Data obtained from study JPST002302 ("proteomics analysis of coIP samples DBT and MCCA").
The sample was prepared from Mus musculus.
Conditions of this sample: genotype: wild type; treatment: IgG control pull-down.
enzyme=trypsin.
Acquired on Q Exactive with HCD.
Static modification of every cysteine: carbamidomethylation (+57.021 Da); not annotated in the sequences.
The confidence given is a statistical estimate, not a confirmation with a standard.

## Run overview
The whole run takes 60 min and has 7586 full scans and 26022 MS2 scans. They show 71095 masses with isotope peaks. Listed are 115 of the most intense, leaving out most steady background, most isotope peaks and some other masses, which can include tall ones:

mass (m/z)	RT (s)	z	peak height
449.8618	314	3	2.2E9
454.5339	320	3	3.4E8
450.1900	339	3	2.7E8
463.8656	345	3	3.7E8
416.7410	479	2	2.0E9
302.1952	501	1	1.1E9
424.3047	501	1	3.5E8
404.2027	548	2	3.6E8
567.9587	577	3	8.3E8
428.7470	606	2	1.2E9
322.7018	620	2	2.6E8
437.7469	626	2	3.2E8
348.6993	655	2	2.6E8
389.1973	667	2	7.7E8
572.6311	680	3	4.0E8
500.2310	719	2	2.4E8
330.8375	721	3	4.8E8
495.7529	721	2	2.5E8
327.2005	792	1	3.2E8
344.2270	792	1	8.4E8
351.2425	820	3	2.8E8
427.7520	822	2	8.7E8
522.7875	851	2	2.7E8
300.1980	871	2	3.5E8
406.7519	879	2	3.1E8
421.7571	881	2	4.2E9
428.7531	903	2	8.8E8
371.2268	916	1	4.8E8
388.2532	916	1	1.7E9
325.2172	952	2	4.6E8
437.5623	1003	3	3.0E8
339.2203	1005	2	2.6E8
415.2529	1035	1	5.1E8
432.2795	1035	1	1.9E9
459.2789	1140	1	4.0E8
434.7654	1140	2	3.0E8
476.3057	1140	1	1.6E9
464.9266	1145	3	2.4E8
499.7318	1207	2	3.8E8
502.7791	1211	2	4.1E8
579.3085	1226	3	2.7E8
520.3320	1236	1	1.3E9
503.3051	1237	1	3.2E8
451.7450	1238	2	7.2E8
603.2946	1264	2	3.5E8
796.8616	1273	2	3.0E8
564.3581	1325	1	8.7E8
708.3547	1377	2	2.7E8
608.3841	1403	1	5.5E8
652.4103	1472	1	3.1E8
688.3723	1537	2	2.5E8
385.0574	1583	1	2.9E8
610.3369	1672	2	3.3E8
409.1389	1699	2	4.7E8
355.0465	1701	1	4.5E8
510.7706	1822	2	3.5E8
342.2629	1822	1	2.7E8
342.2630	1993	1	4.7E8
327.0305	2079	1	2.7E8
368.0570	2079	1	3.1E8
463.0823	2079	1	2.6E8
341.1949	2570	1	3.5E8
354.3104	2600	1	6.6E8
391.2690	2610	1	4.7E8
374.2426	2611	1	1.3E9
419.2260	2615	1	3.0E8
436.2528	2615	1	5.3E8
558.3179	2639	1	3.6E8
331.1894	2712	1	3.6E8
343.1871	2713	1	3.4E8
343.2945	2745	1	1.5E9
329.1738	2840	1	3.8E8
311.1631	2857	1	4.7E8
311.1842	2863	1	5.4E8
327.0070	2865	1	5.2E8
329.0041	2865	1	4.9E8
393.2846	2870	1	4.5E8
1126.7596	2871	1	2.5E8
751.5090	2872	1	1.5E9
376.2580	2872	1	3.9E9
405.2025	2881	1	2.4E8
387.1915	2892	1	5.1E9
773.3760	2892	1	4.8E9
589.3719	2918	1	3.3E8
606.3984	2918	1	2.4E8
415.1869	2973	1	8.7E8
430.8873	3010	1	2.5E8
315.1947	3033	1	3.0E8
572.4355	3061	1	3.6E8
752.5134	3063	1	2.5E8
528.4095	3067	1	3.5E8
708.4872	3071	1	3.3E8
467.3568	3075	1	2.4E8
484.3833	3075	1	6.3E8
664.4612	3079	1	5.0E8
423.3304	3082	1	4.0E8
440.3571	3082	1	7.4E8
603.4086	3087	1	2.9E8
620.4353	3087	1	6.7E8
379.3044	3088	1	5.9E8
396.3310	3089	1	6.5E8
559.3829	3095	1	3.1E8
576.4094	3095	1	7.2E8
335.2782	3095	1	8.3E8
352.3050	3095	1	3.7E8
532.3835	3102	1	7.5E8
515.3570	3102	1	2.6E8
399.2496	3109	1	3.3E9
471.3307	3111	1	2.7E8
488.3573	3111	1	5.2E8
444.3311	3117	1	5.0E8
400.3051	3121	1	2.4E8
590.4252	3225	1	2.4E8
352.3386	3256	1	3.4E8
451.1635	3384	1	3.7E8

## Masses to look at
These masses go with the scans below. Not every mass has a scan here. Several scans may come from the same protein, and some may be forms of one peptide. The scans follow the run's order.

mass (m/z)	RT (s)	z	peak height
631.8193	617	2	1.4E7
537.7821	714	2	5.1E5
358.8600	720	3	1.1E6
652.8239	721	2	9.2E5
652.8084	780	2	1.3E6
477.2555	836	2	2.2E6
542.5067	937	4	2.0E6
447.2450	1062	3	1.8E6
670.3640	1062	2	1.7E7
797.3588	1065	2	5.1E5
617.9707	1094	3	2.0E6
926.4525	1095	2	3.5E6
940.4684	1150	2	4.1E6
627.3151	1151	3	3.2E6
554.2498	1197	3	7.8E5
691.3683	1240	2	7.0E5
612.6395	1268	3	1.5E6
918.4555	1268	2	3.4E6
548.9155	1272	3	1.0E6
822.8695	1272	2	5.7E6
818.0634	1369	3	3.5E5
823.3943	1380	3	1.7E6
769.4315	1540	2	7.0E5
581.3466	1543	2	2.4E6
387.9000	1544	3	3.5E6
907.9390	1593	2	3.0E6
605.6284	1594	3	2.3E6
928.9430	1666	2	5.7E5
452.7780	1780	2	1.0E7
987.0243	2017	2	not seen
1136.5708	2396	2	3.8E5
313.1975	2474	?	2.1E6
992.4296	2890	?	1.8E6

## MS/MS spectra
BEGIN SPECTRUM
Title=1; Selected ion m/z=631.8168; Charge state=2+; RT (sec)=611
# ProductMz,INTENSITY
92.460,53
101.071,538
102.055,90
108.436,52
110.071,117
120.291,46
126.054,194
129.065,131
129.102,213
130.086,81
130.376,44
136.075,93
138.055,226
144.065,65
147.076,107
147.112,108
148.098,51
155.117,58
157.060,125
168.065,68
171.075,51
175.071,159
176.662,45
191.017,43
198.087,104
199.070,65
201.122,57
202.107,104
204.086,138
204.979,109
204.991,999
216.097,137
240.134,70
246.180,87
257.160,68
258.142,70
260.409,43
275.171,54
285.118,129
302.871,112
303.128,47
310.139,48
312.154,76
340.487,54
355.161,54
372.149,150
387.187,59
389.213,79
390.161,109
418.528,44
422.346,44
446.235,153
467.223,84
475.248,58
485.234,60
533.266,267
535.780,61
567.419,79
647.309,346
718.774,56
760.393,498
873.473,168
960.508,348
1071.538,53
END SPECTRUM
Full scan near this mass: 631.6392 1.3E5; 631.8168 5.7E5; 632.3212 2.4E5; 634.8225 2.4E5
Peak identities:
mz,ion
147.11,y_1 +K
275.17,y_2 +Q
389.21,y_3 +N
446.24,y_4 +G
533.27,y_5 +S
647.31,y_6 +N
760.39,y_7 +L
873.47,y_8 +L
960.51,y_9 +S
175.07,b_2 +SS
303.13,b_3 +Q
390.16,b_4 +S
129.10,y_1-H2O
130.09,y_1-NH3
257.16,y_2-H2O
258.14,y_2-NH3
1071.54,y_10-NH3
535.78,y_10-H2O^2+
157.06,b_2-H2O
285.12,b_3-H2O
372.15,b_4-H2O
485.23,b_5-H2O
147.08,a_2
101.07,Imm-Q
Peptide matches:
  SSQSLLNSGNQK | 99%
From: Immunoglobulin kappa variable 8-28 (Igkv8-28, A0A0G2JE47)

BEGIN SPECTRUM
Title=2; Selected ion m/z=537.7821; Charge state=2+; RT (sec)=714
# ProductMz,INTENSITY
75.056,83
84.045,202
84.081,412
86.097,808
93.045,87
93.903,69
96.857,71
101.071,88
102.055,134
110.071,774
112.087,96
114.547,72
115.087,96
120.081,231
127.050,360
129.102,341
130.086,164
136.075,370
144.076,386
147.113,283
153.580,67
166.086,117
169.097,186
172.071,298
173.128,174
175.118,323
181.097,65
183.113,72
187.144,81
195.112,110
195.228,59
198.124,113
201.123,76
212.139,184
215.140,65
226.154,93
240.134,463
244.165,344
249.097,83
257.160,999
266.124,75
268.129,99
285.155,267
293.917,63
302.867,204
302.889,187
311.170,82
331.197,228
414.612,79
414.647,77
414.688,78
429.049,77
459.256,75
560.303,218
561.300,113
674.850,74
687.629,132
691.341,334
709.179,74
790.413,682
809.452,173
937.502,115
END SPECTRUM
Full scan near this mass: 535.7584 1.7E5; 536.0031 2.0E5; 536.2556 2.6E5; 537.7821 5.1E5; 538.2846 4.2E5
Peak identities:
mz,ion
147.11,y_1 +K
244.17,y_2 +P
331.20,y_3 +S
459.26,y_4 +Q
560.30,y_5 +T
691.34,y_6 +M
790.41,y_7 +V
172.07,b_2 +GN
285.16,b_3 +I
129.10,y_1-H2O
130.09,y_1-NH3
226.15,y_2-H2O
268.13,b_3-NH3
144.08,a_2
257.16,a_3
84.05,Imm-Q-NH3
84.08,Imm-K-NH3
86.10,Imm-L/I
101.07,Imm-Q
Peptide matches:
  GNIVMTQSPK | 99%
From: Ig kappa chain V-V region MOPC 21 (P01634)

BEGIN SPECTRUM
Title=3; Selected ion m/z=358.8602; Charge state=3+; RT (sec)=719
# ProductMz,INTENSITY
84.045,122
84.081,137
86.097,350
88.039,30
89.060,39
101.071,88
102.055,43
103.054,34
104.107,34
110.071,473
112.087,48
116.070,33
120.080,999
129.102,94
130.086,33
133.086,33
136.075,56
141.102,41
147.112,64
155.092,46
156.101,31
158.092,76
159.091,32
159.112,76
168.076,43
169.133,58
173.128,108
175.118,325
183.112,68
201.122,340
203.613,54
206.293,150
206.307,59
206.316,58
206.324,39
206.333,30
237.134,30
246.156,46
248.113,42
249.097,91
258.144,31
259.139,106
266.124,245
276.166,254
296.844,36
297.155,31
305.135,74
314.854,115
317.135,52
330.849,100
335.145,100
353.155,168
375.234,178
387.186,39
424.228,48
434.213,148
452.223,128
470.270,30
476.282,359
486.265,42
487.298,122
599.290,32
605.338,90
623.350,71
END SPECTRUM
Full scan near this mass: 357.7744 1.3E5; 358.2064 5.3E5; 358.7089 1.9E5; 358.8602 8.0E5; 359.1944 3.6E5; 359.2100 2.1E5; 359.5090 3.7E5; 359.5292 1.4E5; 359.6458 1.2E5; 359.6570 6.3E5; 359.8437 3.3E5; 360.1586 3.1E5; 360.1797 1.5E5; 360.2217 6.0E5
Peak identities:
mz,ion
175.12,y_1 +R
276.17,y_2 +T
375.23,y_3 +V
476.28,y_4 +T
623.35,y_5 +F
266.12,b_2 +HQ
353.16,b_3 +S
452.22,b_4 +V
599.29,b_5 +F
158.09,y_1-NH3
259.14,y_2-NH3
605.34,y_5-H2O
248.11,b_2-H2O
249.10,b_2-NH3
335.15,b_3-H2O
168.08,b_3-H2O^2+
434.21,b_4-H2O
424.23,a_4
173.13,int. TV-CO
183.11,int. TV-H2O
201.12,int. TV
84.05,Imm-Q-NH3
101.07,Imm-Q
110.07,Imm-H
112.09,Imm-R-NH3
120.08,Imm-F
Peptide matches:
  HQSVFTVTR | 99%
From: Complement C1q subcomponent subunit C (C1qc, Q02105)

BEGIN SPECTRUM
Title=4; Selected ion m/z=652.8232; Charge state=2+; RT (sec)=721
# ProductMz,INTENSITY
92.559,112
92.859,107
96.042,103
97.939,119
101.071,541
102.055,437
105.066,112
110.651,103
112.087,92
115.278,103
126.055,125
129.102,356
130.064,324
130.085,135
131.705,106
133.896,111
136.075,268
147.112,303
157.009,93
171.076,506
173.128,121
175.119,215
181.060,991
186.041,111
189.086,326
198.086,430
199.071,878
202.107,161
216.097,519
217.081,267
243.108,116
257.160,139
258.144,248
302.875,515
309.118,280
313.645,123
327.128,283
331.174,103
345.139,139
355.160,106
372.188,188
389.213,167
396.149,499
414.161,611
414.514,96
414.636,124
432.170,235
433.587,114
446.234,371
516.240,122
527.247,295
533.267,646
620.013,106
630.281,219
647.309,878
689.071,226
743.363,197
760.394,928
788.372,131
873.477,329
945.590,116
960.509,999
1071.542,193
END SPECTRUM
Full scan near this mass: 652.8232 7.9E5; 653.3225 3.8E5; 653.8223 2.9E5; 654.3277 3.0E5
Relative to scan 1, the neutral mass is about 42.01 Da heavier. Shared peaks include scan 1's y_1, y_3, y_4, y_5, y_6, y_7, y_8 and y_9. Moved by the same mass: that scan's b_2 to 217.08, b_3 to 345.14, b_4 to 432.17.
Peak identities:
mz,ion
147.11,y_1 +K
389.21,y_3 +NQ
446.23,y_4 +G
533.27,y_5 +S
647.31,y_6 +N
760.39,y_7 +L
873.48,y_8 +L
960.51,y_9 +S
217.08,b_2 +[Acetyl]-SS
345.14,b_3 +Q
432.17,b_4 +S
129.10,y_1-H2O
130.09,y_1-NH3
257.16,y_2-H2O
258.14,y_2-NH3
372.19,y_3-NH3
516.24,y_5-NH3
630.28,y_6-NH3
743.36,y_7-NH3
1071.54,y_10-NH3
199.07,b_2-H2O
327.13,b_3-H2O
414.16,b_4-H2O
527.25,b_5-H2O
102.06,a_1
189.09,a_2
198.09,int. SQ-H2O
216.10,int. SQ
243.11,int. NQ
101.07,Imm-Q
Peptide matches:
  [Acetyl]-SSQSLLNSGNQK | 90%
From: Immunoglobulin kappa variable 8-28 (Igkv8-28, A0A0G2JE47)

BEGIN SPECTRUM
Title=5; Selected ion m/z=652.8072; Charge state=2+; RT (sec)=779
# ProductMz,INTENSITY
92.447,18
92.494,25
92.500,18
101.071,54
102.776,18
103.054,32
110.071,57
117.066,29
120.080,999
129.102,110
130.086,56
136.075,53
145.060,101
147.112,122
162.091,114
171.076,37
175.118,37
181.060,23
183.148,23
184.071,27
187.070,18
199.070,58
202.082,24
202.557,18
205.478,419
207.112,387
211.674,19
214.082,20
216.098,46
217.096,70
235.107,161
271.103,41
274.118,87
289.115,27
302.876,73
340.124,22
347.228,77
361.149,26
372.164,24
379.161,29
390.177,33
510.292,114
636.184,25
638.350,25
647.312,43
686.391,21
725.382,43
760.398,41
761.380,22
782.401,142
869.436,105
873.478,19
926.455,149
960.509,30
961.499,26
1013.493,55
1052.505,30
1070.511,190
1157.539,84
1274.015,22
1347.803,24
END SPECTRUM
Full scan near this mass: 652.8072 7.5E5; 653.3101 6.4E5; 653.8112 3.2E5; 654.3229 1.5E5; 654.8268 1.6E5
Peak identities:
mz,ion
147.11,y_1 +K
347.23,y_3 +SL
510.29,y_4 +Y
638.35,y_5 +Q
725.38,y_6 +S
782.40,y_7 +G
869.44,y_8 +S
926.46,y_9 +G
1013.49,y_10 +S
1070.51,y_11 +G
1157.54,y_12 +S
235.11,b_2 +FS
379.16,b_4 +GS
129.10,y_1-H2O
130.09,y_1-NH3
1052.51,y_11-H2O
217.10,b_2-H2O
274.12,b_3-H2O
361.15,b_4-H2O
207.11,a_2
117.07,int. SG-CO
145.06,int. SG
184.07,int. GSG-H2O
202.08,int. GSG
216.10,int. SQ
289.12,int. SGSG
101.07,Imm-Q
120.08,Imm-F
136.08,Imm-Y
Peptide matches:
  FSGSGSGSQYSLK | 75%

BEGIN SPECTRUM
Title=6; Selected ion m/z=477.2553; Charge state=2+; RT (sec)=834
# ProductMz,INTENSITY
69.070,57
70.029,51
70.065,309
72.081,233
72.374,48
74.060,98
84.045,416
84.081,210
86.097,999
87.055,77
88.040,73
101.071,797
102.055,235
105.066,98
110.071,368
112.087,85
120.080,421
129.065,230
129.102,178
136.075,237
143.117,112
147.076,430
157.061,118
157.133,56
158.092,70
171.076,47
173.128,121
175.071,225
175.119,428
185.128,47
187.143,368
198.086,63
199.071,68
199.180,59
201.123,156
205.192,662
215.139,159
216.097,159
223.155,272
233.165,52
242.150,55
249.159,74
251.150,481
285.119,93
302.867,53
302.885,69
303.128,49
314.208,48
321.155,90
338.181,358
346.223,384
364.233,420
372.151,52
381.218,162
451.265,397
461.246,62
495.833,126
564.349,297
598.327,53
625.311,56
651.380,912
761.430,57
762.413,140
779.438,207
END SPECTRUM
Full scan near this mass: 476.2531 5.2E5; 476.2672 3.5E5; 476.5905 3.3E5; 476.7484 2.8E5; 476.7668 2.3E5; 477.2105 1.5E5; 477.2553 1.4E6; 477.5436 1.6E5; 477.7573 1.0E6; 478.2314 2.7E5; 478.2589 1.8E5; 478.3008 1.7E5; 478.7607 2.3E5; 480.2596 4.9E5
Peak identities:
mz,ion
175.12,y_1 +R
338.18,y_2 +Y
451.27,y_3 +L
564.35,y_4 +L
651.38,y_5 +S
779.44,y_6 +Q
175.07,b_2 +SS
303.13,b_3 +Q
158.09,y_1-NH3
321.16,y_2-NH3
761.43,y_6-H2O
762.41,y_6-NH3
381.22,y_6-H2O^2+
157.06,b_2-H2O
285.12,b_3-H2O
372.15,b_4-H2O
147.08,a_2
314.21,int. SLL
84.05,Imm-Q-NH3
86.10,Imm-L/I
101.07,Imm-Q
112.09,Imm-R-NH3
136.08,Imm-Y
Peptide matches:
  SSQSLLYR | 50%
  SSQSILYR | 50%
I/L variants: identical fragment masses.
From: Ig Kappa Light chain (IgK, A0A0F7W6M8)

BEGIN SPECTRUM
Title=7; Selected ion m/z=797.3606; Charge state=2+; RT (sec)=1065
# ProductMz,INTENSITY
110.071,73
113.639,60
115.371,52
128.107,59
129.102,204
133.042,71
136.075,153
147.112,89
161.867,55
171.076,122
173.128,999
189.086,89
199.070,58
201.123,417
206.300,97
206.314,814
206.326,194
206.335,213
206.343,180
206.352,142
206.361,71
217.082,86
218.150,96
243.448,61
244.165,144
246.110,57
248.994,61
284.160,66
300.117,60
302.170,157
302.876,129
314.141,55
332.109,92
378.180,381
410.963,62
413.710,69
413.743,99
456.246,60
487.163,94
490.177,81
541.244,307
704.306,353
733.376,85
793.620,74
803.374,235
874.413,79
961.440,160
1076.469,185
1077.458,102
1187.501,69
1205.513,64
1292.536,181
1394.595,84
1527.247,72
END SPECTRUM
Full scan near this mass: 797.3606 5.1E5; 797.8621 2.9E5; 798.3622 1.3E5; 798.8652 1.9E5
Peak identities:
mz,ion
147.11,y_1 +K
218.15,y_2 +A
378.18,y_3 +C
541.24,y_4 +Y
704.31,y_5 +Y
803.37,y_6 +V
874.41,y_7 +A
961.44,y_8 +S
1076.47,y_9 +D
1205.51,y_10 +E
1292.54,y_11 +S
201.12,b_2 +SL
302.17,b_3 +T
129.10,y_1-H2O
1187.50,y_10-H2O
284.16,b_3-H2O
173.13,a_2
171.08,int. TS-H2O
189.09,int. TS
199.07,int. SE-H2O
217.08,int. SE
332.11,int. SED
487.16,int. YYC
133.04,Imm-C(cam)
136.08,Imm-Y
Peptide matches:
  SLTSEDSAVYYCAK | 99%
From: VH186.2-D-J-C mu protein (VH186.2-D-J-C mu, Q91VA2)

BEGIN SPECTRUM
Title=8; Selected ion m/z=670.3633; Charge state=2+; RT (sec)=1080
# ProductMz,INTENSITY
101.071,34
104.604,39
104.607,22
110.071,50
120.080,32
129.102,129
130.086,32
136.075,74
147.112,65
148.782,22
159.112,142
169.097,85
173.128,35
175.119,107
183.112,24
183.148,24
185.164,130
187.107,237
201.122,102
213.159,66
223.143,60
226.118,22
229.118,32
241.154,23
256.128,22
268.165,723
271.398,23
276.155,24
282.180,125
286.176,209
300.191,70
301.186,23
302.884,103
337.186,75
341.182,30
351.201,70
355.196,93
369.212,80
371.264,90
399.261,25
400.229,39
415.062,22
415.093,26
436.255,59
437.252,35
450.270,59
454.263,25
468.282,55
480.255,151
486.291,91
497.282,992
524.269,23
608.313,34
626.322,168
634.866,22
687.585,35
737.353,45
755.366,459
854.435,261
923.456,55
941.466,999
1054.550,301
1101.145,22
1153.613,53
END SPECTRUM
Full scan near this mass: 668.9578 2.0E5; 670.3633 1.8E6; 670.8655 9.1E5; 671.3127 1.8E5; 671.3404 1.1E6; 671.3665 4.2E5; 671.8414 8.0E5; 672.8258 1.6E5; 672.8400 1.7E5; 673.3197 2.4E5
Peak identities:
mz,ion
175.12,y_1 +R
400.23,y_3 +PQ
497.28,y_4 +P
626.32,y_5 +E
755.37,y_6 +E
854.44,y_7 +V
941.47,y_8 +S
1054.55,y_9 +I
1153.61,y_10 +V
187.11,b_2 +VS
286.18,b_3 +V
399.26,b_4 +I
486.29,b_5 +S
480.26,y_4-NH3
608.31,y_5-H2O
737.35,y_6-H2O
923.46,y_8-H2O
169.10,b_2-H2O
268.17,b_3-H2O
468.28,b_5-H2O
159.11,a_2
371.26,a_4
173.13,int. IS-CO
183.11,int. IS-H2O
185.16,int. VI-CO
201.12,int. IS
213.16,int. VI
226.12,int. PQ
229.12,int. VE
282.18,int. SVI-H2O
300.19,int. SVI
101.07,Imm-Q
Peptide matches:
  VSVISVEEPPQR | 99%
From: Electron transfer flavoprotein subunit beta (Etfb, Q9DCW4)

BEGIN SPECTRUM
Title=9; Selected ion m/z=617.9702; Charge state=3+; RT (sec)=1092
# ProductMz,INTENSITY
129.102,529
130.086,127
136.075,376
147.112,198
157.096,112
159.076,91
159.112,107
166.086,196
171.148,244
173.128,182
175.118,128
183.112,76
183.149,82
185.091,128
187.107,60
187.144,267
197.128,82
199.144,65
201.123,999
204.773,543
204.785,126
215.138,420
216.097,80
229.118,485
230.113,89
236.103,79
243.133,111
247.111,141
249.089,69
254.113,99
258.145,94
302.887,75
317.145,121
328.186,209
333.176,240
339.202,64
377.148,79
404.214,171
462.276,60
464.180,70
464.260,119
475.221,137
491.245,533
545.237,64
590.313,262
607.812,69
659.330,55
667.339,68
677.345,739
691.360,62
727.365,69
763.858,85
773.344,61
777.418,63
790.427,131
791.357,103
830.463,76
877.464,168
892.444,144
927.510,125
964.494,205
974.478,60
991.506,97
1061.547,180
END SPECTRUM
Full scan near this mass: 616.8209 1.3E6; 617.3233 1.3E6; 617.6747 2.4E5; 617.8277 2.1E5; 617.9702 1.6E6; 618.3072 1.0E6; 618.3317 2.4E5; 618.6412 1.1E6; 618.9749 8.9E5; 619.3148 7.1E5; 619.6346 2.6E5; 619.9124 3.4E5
Peak identities:
mz,ion
147.11,y_1 +K
333.18,y_3 +GE
404.21,y_4 +A
491.25,y_5 +S
590.31,y_6 +V
677.35,y_7 +S
790.43,y_8 +L
877.46,y_9 +S
964.49,y_10 +S
1061.55,y_11 +P
229.12,b_2 +DI
328.19,b_3 +V
475.22,b_4 +M[Oxidation]
791.36,b_7 +TQS
129.10,y_1-H2O
130.09,y_1-NH3
258.15,y_2-H2O
659.33,y_7-H2O
727.37,b_7-CH4SO
773.34,b_7-H2O
201.12,a_2
157.10,int. SP-CO
159.08,int. SA
159.11,int. SV-CO
185.09,int. SP
187.11,int. SV
216.10,int. QS
230.11,int. TQ
247.11,int. VM[Oxidation]
249.09,int. M[Oxidation]T
317.15,int. TQS
377.15,int. M[Oxidation]TQ
464.18,int. M[Oxidation]TQS
Peptide matches:
  DIVM[Oxidation]TQSPSSLSVSAGEK | 99%
From: Immunoglobulin kappa variable 8-28 (Igkv8-28, A0A0G2JE47)

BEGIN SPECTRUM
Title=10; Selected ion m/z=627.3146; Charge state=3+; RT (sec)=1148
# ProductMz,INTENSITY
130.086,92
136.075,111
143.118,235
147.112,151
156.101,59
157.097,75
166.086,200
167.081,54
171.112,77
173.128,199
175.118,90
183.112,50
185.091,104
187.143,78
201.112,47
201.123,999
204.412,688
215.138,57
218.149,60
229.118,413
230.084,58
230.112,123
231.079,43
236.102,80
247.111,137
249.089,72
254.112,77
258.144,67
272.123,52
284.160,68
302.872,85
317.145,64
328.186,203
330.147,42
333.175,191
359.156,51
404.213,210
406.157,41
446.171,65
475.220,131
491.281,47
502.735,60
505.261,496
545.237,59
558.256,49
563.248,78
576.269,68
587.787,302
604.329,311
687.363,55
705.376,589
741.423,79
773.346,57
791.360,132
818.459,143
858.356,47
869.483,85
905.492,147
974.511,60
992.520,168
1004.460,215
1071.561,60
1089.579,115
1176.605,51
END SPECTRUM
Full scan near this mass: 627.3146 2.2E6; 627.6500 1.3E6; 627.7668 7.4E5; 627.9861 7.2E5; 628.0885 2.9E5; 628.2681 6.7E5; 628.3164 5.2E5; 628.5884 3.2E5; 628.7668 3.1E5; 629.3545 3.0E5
Peak identities:
mz,ion
147.11,y_1 +K
333.18,y_3 +GE
404.21,y_4 +A
505.26,y_5 +T
604.33,y_6 +V
705.38,y_7 +T
818.46,y_8 +L
905.49,y_9 +S
992.52,y_10 +S
1089.58,y_11 +P
1176.61,y_12 +S
229.12,b_2 +DI
328.19,b_3 +V
475.22,b_4 +M[Oxidation]
576.27,b_5 +T
791.36,b_7 +QS
130.09,y_1-NH3
258.14,y_2-H2O
687.36,y_7-H2O
974.51,y_10-H2O
1071.56,y_11-H2O
558.26,b_5-H2O
773.35,b_7-H2O
201.12,a_2
157.10,int. SP-CO
167.08,int. SP-H2O
185.09,int. SP
187.14,int. LT-CO
215.14,int. LT
230.11,int. TQ
231.08,int. M[Oxidation]T-H2O
247.11,int. VM[Oxidation]
249.09,int. M[Oxidation]T
254.11,int. SPS-H2O
272.12,int. SPS
317.15,int. TQS
359.16,int. SPSS
Peptide matches:
  DIVM[Oxidation]TQSPSSLTVTAGEK | 99%
From: Immunoglobulin kappa variable 8-19 (Igkv8-19, A0A0G2JFN8)

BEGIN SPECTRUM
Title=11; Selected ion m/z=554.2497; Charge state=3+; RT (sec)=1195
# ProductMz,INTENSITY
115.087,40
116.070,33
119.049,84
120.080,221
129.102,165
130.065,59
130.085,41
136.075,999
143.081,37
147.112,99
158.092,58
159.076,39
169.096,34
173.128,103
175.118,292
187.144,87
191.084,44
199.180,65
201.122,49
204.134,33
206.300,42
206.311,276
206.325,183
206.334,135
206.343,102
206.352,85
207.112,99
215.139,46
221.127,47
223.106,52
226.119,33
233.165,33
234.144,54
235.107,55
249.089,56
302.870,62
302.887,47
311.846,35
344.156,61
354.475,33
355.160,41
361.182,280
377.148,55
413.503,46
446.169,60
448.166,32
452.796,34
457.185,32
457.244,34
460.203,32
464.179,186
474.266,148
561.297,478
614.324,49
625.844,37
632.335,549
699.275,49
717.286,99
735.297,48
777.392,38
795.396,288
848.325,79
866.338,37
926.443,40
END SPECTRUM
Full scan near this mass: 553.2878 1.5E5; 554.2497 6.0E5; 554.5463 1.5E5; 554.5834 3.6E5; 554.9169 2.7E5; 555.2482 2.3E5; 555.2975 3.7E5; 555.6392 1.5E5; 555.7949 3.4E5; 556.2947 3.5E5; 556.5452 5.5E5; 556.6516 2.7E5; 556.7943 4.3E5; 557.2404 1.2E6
Peak identities:
mz,ion
175.12,y_1 +R
361.18,y_3 +GE
474.27,y_4 +L
561.30,y_5 +S
632.34,y_6 +A
795.40,y_7 +Y
926.44,y_8 +M
249.09,b_2 +M[Oxidation]T
377.15,b_3 +Q
464.18,b_4 +S
735.30,b_7 +PSS
866.34,b_8 +M
158.09,y_1-NH3
344.16,y_3-NH3
457.24,y_4-NH3
614.32,y_6-H2O
777.39,y_7-H2O
446.17,b_4-H2O
717.29,b_7-H2O
848.33,b_8-H2O
159.08,int. AS
173.13,int. SL-CO
201.12,int. SL
207.11,int. YA-CO
235.11,int. YA
136.08,Imm-Y
Peptide matches:
  M[Oxidation]TQSPSSMYASLGER | 99%
From: Anti-colorectal carcinoma light chain (Q7TS98)

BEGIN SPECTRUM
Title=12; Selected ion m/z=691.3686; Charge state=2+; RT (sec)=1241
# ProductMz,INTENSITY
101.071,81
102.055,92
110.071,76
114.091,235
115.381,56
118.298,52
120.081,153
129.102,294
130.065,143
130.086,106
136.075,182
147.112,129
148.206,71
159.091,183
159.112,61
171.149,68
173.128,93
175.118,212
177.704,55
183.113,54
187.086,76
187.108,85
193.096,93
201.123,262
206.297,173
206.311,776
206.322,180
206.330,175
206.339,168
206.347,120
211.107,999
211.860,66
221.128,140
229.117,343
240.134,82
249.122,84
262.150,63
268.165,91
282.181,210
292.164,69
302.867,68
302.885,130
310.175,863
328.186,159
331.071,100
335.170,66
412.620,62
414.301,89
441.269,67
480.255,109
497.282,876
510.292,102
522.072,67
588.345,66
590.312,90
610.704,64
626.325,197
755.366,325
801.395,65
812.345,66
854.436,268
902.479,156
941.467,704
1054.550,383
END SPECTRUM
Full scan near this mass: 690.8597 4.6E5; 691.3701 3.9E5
Against scan 8, this peptide measures about 42.01 Da heavier. The peaks in common include that scan's y_1, y_4, y_5, y_6, y_7, y_8 and y_9. Moved by the same mass: that scan's b_2 to 229.12, b_3 to 328.19, b_4 to 441.27.
Peak identities:
mz,ion
175.12,y_1 +R
497.28,y_4 +PPQ
626.33,y_5 +E
755.37,y_6 +E
854.44,y_7 +V
941.47,y_8 +S
1054.55,y_9 +I
229.12,b_2 +[Acetyl]-VS
328.19,b_3 +V
441.27,b_4 +I
480.26,y_4-NH3
211.11,b_2-H2O
310.18,b_3-H2O
510.29,b_5-H2O
114.09,a_1
201.12,a_2
159.11,int. SV-CO
187.11,int. SV
101.07,Imm-Q
102.06,Imm-E
Peptide matches:
  [Acetyl]-VSVISVEEPPQR | 85%
From: Electron transfer flavoprotein subunit beta (Etfb, Q9DCW4)

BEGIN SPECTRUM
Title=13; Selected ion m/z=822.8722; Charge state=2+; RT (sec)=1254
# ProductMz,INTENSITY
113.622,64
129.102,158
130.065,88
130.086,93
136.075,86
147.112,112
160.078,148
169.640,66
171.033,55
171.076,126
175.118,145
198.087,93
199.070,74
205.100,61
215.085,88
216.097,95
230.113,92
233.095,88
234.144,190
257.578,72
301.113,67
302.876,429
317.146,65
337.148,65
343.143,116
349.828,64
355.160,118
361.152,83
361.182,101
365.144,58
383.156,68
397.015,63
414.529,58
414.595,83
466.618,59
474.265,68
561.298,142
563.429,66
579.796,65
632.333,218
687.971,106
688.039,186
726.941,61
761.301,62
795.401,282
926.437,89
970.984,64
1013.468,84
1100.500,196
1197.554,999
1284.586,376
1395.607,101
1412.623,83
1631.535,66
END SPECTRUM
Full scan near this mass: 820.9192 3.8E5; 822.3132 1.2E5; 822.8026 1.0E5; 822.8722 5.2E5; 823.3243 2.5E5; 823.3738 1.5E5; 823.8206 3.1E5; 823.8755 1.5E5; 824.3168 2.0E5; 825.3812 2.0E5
Compared with scan 11, the neutral mass is about 16.00 Da lighter. Shared peaks include that scan's y_1, y_3, y_4, y_5, y_6, y_7 and y_8. Moved by the same mass: that scan's b_2 to 233.10, b_3 to 361.15.
Peak identities:
mz,ion
175.12,y_1 +R
361.18,y_3 +GE
474.27,y_4 +L
561.30,y_5 +S
632.33,y_6 +A
795.40,y_7 +Y
926.44,y_8 +M
1013.47,y_9 +S
1100.50,y_10 +S
1197.55,y_11 +P
1284.59,y_12 +S
233.10,b_2 +MT
361.15,b_3 +Q
1395.61,y_13-NH3
215.09,b_2-H2O
343.14,b_3-H2O
205.10,a_2
198.09,int. QS-H2O
216.10,int. QS
230.11,int. TQ
317.15,int. TQS
136.08,Imm-Y
Peptide matches:
  MTQSPSSMYASLGER | 99%
From: Anti-colorectal carcinoma light chain (Q7TS98)

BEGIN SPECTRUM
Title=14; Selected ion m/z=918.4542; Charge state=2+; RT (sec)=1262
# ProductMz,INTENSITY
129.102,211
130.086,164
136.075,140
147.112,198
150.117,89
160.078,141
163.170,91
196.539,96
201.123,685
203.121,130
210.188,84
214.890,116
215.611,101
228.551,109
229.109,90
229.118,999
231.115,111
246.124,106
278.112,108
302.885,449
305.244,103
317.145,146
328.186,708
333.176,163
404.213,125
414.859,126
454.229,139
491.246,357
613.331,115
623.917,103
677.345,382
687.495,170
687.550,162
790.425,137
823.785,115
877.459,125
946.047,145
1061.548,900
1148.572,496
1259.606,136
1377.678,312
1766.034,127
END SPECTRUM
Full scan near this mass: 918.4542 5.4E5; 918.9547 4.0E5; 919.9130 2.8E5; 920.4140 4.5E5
Against scan 9, this peptide measures about 15.99 Da lighter. Recurring here: scan 9's y_1, y_3, y_4, y_5, y_7, y_8, y_9 and y_11.
Peak identities:
mz,ion
147.11,y_1 +K
333.18,y_3 +GE
404.21,y_4 +A
491.25,y_5 +S
677.35,y_7 +SV
790.43,y_8 +L
877.46,y_9 +S
1061.55,y_11 +PS
1148.57,y_12 +S
1377.68,y_14 +TQ
229.12,b_2 +DI
328.19,b_3 +V
129.10,y_1-H2O
130.09,y_1-NH3
1259.61,y_13-NH3
201.12,a_2
203.12,int. VM-CO
231.12,int. VM
317.15,int. TQS
Peptide matches:
  DIVMTQSPSSLSVSAGEK | 99%
From: Immunoglobulin kappa variable 8-28 (Igkv8-28, A0A0G2JE47)

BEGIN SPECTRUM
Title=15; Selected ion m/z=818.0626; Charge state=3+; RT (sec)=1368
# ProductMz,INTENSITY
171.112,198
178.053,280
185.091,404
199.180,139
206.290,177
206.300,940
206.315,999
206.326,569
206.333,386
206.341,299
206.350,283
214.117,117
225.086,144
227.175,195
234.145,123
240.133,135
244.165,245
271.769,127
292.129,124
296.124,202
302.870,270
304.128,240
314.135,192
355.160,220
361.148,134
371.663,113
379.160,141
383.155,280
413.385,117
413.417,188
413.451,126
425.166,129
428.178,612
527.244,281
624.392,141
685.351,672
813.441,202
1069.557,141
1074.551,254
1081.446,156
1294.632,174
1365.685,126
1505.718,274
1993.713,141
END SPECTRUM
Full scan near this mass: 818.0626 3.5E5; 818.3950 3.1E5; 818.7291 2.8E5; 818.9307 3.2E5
Peak identities:
mz,ion
244.17,y_2 +PK
685.35,y_6
813.44,y_7 +K
1069.56,y_9 +QQ
1505.72,y_12 +SWY
185.09,b_2 +[Delta:H(2)C(2)]-AS
314.14,b_3 +E
428.18,b_4 +N
527.24,b_5 +V
296.12,b_3-H2O
355.16,int. PEQ
Peptide matches:
  [Delta:H(2)C(2)]-ASENVGTYVSWYQQKPEQSPK | 40%
From: a variant or close relative of Ig kappa chain V-V region MOPC 21 (P01634), if the peptide is right

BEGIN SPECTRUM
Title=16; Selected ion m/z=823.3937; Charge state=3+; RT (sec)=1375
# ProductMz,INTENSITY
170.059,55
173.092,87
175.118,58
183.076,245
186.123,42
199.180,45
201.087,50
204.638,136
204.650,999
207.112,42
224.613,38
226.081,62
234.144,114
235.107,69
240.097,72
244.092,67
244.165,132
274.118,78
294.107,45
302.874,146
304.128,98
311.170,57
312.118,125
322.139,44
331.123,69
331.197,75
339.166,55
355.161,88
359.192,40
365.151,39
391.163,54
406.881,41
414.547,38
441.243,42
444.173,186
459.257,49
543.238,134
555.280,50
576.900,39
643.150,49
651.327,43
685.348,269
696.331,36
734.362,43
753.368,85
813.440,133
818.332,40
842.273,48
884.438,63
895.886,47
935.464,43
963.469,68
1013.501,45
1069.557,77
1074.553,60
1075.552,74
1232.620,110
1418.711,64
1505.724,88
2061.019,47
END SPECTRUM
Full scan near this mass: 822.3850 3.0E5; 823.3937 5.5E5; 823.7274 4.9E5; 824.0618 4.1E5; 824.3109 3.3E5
Peak identities:
mz,ion
244.17,y_2 +PK
331.20,y_3 +S
459.26,y_4 +Q
685.35,y_6 +PE
813.44,y_7 +K
1069.56,y_9 +QQ
1232.62,y_10 +Y
1418.71,y_11 +W
1505.72,y_12 +S
753.37,y_12^2+
884.44,y_14^2+ +YV
963.47,y_16^2+ +GT
201.09,b_2 +[Acetyl]-AS
444.17,b_4 +EN
543.24,b_5 +V
441.24,y_4-H2O
183.08,b_2-H2O
312.12,b_3-H2O
173.09,a_2
304.13,int. GTY-H2O
322.14,int. GTY
331.12,int. SEN
355.16,int. PEQ
Peptide matches:
  [Acetyl]-ASENVGTYVSWYQQKPEQSPK | 90%
From: a variant or close relative of Ig kappa chain V-V region MOPC 21 (P01634)

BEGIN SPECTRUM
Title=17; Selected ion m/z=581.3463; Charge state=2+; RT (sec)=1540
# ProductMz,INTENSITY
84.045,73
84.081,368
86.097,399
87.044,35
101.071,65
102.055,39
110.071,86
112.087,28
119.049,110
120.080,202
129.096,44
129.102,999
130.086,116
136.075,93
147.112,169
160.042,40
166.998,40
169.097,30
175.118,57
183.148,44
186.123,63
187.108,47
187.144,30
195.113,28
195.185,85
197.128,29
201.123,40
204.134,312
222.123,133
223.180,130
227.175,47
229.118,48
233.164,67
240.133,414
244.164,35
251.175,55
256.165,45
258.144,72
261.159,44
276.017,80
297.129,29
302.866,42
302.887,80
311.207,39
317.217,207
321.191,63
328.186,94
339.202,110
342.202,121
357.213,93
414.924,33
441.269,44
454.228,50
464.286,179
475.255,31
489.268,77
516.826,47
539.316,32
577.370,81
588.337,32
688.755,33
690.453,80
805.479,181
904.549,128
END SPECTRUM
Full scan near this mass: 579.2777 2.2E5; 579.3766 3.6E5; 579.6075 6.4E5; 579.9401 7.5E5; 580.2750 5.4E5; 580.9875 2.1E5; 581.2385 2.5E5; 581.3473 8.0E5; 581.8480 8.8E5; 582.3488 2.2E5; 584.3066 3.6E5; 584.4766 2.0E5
Peak identities:
mz,ion
147.11,y_1 +K
204.13,y_2 +G
317.22,y_3 +L
464.29,y_4 +F
577.37,y_5 +L
690.45,y_6 +L
805.48,y_7 +D
904.55,y_8 +V
516.83,y_9^2+ +K
258.14,b_2 +EK
357.21,b_3 +V
129.10,y_1-H2O
130.09,y_1-NH3
186.12,y_2-H2O
187.11,y_2-NH3
240.13,b_2-H2O
339.20,b_3-H2O
454.23,b_4-H2O
102.06,a_1
201.12,int. DL-CO
227.18,int. LL
229.12,int. DL
233.16,int. LF-CO
261.16,int. LF
328.19,int. VDL
342.20,int. DLL
441.27,int. VDLL
489.27,int. DLLF
84.05,Imm-E-H2O
84.08,Imm-K-NH3
86.10,Imm-L/I
120.08,Imm-F
Peptide matches:
  EKVDLLFLGK | 99%
From: Electron transfer flavoprotein subunit beta (Etfb, Q9DCW4)

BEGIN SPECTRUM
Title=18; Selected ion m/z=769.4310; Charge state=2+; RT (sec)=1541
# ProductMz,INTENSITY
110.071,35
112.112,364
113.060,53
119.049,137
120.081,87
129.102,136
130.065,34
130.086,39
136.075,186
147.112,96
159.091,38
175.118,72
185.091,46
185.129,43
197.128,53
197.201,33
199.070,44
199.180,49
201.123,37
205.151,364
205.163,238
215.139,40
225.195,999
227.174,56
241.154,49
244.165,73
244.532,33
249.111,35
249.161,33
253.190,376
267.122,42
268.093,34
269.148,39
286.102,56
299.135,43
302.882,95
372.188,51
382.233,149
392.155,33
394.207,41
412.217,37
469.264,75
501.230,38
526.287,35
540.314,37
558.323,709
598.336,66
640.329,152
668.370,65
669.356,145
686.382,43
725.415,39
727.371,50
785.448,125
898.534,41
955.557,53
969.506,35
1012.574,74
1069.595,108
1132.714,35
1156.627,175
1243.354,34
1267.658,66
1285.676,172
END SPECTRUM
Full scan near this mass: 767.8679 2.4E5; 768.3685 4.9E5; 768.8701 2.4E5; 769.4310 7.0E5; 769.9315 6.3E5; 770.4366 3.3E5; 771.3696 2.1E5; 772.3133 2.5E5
Peak identities:
mz,ion
147.11,y_1 +K
558.32,y_6
686.38,y_7 +Q
785.45,y_8 +V
898.53,y_9 +L
955.56,y_10 +G
1012.57,y_11 +G
1069.60,y_12 +G
1156.63,y_13 +S
1285.68,y_14 +E
253.19,b_2 +[Delta:H(2)C(2)]-LL
382.23,b_3 +E
469.26,b_4 +S
526.29,b_5 +G
640.33,b_7 +GG
129.10,y_1-H2O
130.09,y_1-NH3
540.31,y_6-H2O
668.37,y_7-H2O
669.36,y_7-NH3
1267.66,y_14-H2O
112.11,a_1
225.20,a_2
201.12,int. SL
299.14,int. PGGS
412.22,int. PGGSL
Peptide matches:
  [Delta:H(2)C(2)]-LLESGGGLVQPGGSLK | 90%
From: Igh protein (Igh, Q4V9Z4)

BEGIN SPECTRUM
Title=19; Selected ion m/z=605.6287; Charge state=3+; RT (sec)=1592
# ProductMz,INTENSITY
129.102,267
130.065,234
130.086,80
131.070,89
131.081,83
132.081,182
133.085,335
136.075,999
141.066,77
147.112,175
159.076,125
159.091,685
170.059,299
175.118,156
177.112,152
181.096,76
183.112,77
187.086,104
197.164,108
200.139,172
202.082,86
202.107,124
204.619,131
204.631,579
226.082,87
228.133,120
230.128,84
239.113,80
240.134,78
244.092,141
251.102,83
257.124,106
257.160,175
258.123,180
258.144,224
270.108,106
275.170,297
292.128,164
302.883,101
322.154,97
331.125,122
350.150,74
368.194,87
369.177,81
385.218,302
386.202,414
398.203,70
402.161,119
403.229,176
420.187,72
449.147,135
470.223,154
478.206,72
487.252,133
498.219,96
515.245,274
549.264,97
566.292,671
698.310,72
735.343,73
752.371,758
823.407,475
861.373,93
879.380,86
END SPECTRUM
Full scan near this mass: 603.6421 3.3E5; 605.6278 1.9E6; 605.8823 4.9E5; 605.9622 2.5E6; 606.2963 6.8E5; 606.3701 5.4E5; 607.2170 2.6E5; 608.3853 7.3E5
Peak identities:
mz,ion
147.11,y_1 +K
275.17,y_2 +Q
403.23,y_3 +Q
566.29,y_4 +Y
752.37,y_5 +W
823.41,y_6 +A
159.08,b_2 +AS
402.16,b_4 +EN
515.25,b_5 +I
879.38,b_8 +YSN
129.10,y_1-H2O
130.09,y_1-NH3
257.16,y_2-H2O
258.14,y_2-NH3
385.22,y_3-H2O
386.20,y_3-NH3
549.26,y_4-NH3
735.34,y_5-NH3
141.07,b_2-H2O
270.11,b_3-H2O
498.22,b_5-NH3
861.37,b_8-H2O
131.08,a_2
487.25,a_5
200.14,int. NI-CO
202.08,int. SN
226.08,int. EN-H2O
228.13,int. NI
230.13,int. AW-CO
244.09,int. EN
251.10,int. YS
257.12,int. QQ
258.12,int. AW
292.13,int. YQ
322.15,int. WY-CO
331.13,int. SEN
350.15,int. WY
420.19,int. YQQ
478.21,int. WYQ
136.08,Imm-Y
159.09,Imm-W
Peptide matches:
  ASENIYSNLAWYQQK | 99%
From: Igk protein (Igk, I6L958)

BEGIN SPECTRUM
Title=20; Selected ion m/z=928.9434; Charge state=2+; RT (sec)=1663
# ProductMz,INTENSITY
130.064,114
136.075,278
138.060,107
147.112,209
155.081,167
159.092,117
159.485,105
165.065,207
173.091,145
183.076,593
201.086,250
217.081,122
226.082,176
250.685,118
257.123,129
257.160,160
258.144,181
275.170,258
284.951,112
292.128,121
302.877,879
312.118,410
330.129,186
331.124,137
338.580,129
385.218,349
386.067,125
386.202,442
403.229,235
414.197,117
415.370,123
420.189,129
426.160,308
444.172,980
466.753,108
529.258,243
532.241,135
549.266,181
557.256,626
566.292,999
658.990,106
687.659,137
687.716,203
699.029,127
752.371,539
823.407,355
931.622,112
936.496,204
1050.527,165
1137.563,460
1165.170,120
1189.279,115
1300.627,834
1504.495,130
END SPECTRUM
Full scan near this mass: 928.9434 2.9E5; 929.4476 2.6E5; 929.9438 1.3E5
Relative to scan 19, the neutral mass is about 42.01 Da heavier. Shared peaks include scan 19's y_1, y_2, y_3, y_4, y_5 and y_6. Moved by the same mass: that scan's b_2 to 201.09, b_4 to 444.17, b_5 to 557.26.
Peak identities:
mz,ion
147.11,y_1 +K
275.17,y_2 +Q
403.23,y_3 +Q
566.29,y_4 +Y
752.37,y_5 +W
823.41,y_6 +A
936.50,y_7 +L
1050.53,y_8 +N
1137.56,y_9 +S
1300.63,y_10 +Y
201.09,b_2 +[Acetyl]-AS
330.13,b_3 +E
444.17,b_4 +N
557.26,b_5 +I
257.16,y_2-H2O
258.14,y_2-NH3
385.22,y_3-H2O
386.20,y_3-NH3
549.27,y_4-NH3
183.08,b_2-H2O
312.12,b_3-H2O
426.16,b_4-H2O
173.09,a_2
529.26,a_5
217.08,int. SE
257.12,int. QQ
292.13,int. YQ
331.12,int. SEN
420.19,int. YQQ
136.08,Imm-Y
159.09,Imm-W
Peptide matches:
  [Acetyl]-ASENIYSNLAWYQQK | 90%
From: Igk protein (Igk, I6L958)

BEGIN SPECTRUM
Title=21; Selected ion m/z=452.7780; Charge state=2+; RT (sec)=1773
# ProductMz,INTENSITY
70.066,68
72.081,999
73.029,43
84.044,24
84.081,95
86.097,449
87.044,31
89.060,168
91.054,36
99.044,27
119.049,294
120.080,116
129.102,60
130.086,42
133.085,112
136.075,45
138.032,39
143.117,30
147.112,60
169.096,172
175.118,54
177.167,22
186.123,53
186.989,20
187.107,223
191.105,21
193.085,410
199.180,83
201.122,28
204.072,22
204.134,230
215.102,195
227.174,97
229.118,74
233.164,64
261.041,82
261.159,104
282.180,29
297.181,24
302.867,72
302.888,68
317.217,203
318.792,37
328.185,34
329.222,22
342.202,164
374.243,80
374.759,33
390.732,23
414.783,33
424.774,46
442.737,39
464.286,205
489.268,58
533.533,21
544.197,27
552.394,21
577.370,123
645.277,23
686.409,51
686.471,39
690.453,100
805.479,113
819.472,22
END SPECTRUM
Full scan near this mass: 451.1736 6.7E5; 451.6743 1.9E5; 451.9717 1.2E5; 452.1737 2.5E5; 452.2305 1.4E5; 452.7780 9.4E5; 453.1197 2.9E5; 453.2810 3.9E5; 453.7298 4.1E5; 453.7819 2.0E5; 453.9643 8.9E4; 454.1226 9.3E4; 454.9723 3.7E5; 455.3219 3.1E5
Against scan 17, this peptide measures about 257.14 Da lighter. Recurring here: scan 17's y_1, y_2, y_3, y_4, y_5, y_6 and y_7.
Peak identities:
mz,ion
147.11,y_1 +K
204.13,y_2 +G
317.22,y_3 +L
464.29,y_4 +F
577.37,y_5 +L
690.45,y_6 +L
805.48,y_7 +D
215.10,b_2 +VD
328.19,b_3 +L
129.10,y_1-H2O
130.09,y_1-NH3
186.12,y_2-H2O
187.11,a_2
199.18,int. LL-CO
201.12,int. DL-CO
227.17,int. LL
229.12,int. DL
233.16,int. LF-CO
261.16,int. LF
342.20,int. DLL
374.24,int. LLF
489.27,int. DLLF
72.08,Imm-V
84.08,Imm-K-NH3
86.10,Imm-L/I
120.08,Imm-F
Peptide matches:
  VDLLFLGK | 99%
From: Electron transfer flavoprotein subunit beta (Etfb, Q9DCW4)

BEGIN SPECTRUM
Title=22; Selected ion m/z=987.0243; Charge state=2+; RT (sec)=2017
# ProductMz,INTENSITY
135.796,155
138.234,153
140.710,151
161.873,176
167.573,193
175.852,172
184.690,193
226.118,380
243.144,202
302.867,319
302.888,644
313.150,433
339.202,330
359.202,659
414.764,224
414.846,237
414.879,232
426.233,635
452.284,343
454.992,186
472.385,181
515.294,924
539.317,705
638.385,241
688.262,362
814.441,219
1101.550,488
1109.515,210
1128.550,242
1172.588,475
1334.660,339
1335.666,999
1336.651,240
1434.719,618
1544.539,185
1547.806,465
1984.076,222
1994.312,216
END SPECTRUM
Peak identities:
mz,ion
359.20,y_3 +PSR
515.29,y_5 +GV
814.44,y_8 +LAD
1101.55,y_11 +ATN[Deamidated]
1172.59,y_12 +A
1434.72,y_14 +VY
1547.81,y_15 +L
313.15,b_3 +SPQ
426.23,b_4 +L
539.32,b_5 +L
638.39,b_6 +V
226.12,int. PQ
339.20,int. PQL
452.28,int. PQLL
Peptide matches:
  SPQLLVYAATN[Deamidated]LADGVPSR | 95%
From: Igk protein (Igk, I6L958)

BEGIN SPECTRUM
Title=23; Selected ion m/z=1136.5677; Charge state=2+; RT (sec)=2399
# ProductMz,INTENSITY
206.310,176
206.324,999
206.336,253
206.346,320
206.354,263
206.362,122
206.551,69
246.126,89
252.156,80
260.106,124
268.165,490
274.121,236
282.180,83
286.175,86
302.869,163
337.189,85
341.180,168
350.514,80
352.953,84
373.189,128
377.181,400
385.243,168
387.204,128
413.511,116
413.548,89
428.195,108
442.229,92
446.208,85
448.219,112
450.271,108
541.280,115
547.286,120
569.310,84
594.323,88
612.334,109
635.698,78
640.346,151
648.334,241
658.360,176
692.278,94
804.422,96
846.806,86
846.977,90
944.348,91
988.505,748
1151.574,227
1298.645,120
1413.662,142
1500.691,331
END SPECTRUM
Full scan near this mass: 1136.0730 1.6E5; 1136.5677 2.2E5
Peak identities:
mz,ion
448.22,y_3 +DWK
547.29,y_4 +V
648.33,y_5 +T
286.18,b_3 +ATL
385.24,b_4 +V
268.17,b_3-H2O
Peptide matches:
  ATLVCTISDFYPGVVTVDWK via the M+1 peak | 80%
From: Igl protein (Igl, Q99M11), if the peptide is right

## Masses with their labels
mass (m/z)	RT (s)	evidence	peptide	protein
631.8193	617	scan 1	SSQSLLNSGNQK	Igkv8-28
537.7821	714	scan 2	GNIVMTQSPK	Ig kappa chain V-V region MOPC 21 (P01634)
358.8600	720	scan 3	HQSVFTVTR	C1qc
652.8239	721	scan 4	[Acetyl]-SSQSLLNSGNQK	Igkv8-28
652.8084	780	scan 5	FSGSGSGSQYSLK (uncertain)	-
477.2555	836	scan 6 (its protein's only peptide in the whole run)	SSQSLLYR (I or L uncertain)	IgK (rests on one peptide)
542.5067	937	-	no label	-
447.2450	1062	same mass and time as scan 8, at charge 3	VSVISVEEPPQR	Etfb
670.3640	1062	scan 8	VSVISVEEPPQR	Etfb
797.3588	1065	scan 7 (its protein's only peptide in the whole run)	SLTSEDSAVYYCAK	VH186.2-D-J-C mu (rests on one peptide)
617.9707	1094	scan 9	DIVM[Oxidation]TQSPSSLSVSAGEK	Igkv8-28
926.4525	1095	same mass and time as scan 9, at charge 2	DIVM[Oxidation]TQSPSSLSVSAGEK	Igkv8-28
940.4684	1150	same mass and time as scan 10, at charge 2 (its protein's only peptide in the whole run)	DIVM[Oxidation]TQSPSSLTVTAGEK	Igkv8-19 (rests on one peptide)
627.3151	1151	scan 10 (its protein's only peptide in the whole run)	DIVM[Oxidation]TQSPSSLTVTAGEK	Igkv8-19 (rests on one peptide)
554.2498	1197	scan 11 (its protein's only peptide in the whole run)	M[Oxidation]TQSPSSMYASLGER	Anti-colorectal carcinoma light chain (Q7TS98) (rests on one peptide)
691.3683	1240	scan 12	[Acetyl]-VSVISVEEPPQR	Etfb
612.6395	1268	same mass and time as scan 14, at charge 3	DIVMTQSPSSLSVSAGEK	Igkv8-28
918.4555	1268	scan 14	DIVMTQSPSSLSVSAGEK	Igkv8-28
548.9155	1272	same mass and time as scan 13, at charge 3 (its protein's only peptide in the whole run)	MTQSPSSMYASLGER	Anti-colorectal carcinoma light chain (Q7TS98) (rests on one peptide)
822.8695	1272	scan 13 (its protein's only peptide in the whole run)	MTQSPSSMYASLGER	Anti-colorectal carcinoma light chain (Q7TS98) (rests on one peptide)
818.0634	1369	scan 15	[Delta:H(2)C(2)]-ASENVGTYVSWYQQKPEQSPK (only a guess)	a variant or close relative of Ig kappa chain V-V region MOPC 21 (P01634), if the peptide is right
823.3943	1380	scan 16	[Acetyl]-ASENVGTYVSWYQQKPEQSPK	a variant or close relative of Ig kappa chain V-V region MOPC 21 (P01634)
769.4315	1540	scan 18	[Delta:H(2)C(2)]-LLESGGGLVQPGGSLK	Igh
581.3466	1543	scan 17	EKVDLLFLGK	Etfb
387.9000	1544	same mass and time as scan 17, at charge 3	EKVDLLFLGK	Etfb
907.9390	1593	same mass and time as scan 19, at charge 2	ASENIYSNLAWYQQK	Igk
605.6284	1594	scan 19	ASENIYSNLAWYQQK	Igk
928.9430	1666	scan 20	[Acetyl]-ASENIYSNLAWYQQK	Igk
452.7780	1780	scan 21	VDLLFLGK	Etfb
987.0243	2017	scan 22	SPQLLVYAATN[Deamidated]LADGVPSR	Igk
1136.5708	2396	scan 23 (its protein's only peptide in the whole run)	ATLVCTISDFYPGVVTVDWK via the M+1 peak (uncertain)	Igl, if the peptide is right (rests on one peptide)
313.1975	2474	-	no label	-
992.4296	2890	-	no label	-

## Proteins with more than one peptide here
- Scans 1, 4, 9 and 14: 2 peptides of Immunoglobulin kappa variable 8-28 (Igkv8-28, A0A0G2JE47). These scans cover residues 21-38 and 45-56 of its 121 residues.
- Scans 2 and 16: 2 peptides of Ig kappa chain V-V region MOPC 21 (P01634) or of its close relatives. Scan 15 may belong here too.
- Scans 8, 12, 17 and 21: 3 peptides of Electron transfer flavoprotein subunit beta (Etfb, Q9DCW4). These scans cover residues 115-124 and 222-233 of its 255 residues.
- Scans 19, 20 and 22: 2 peptides of Igk protein (Igk, I6L958). These scans cover residues 45-59 and 63-81 of its 234 residues.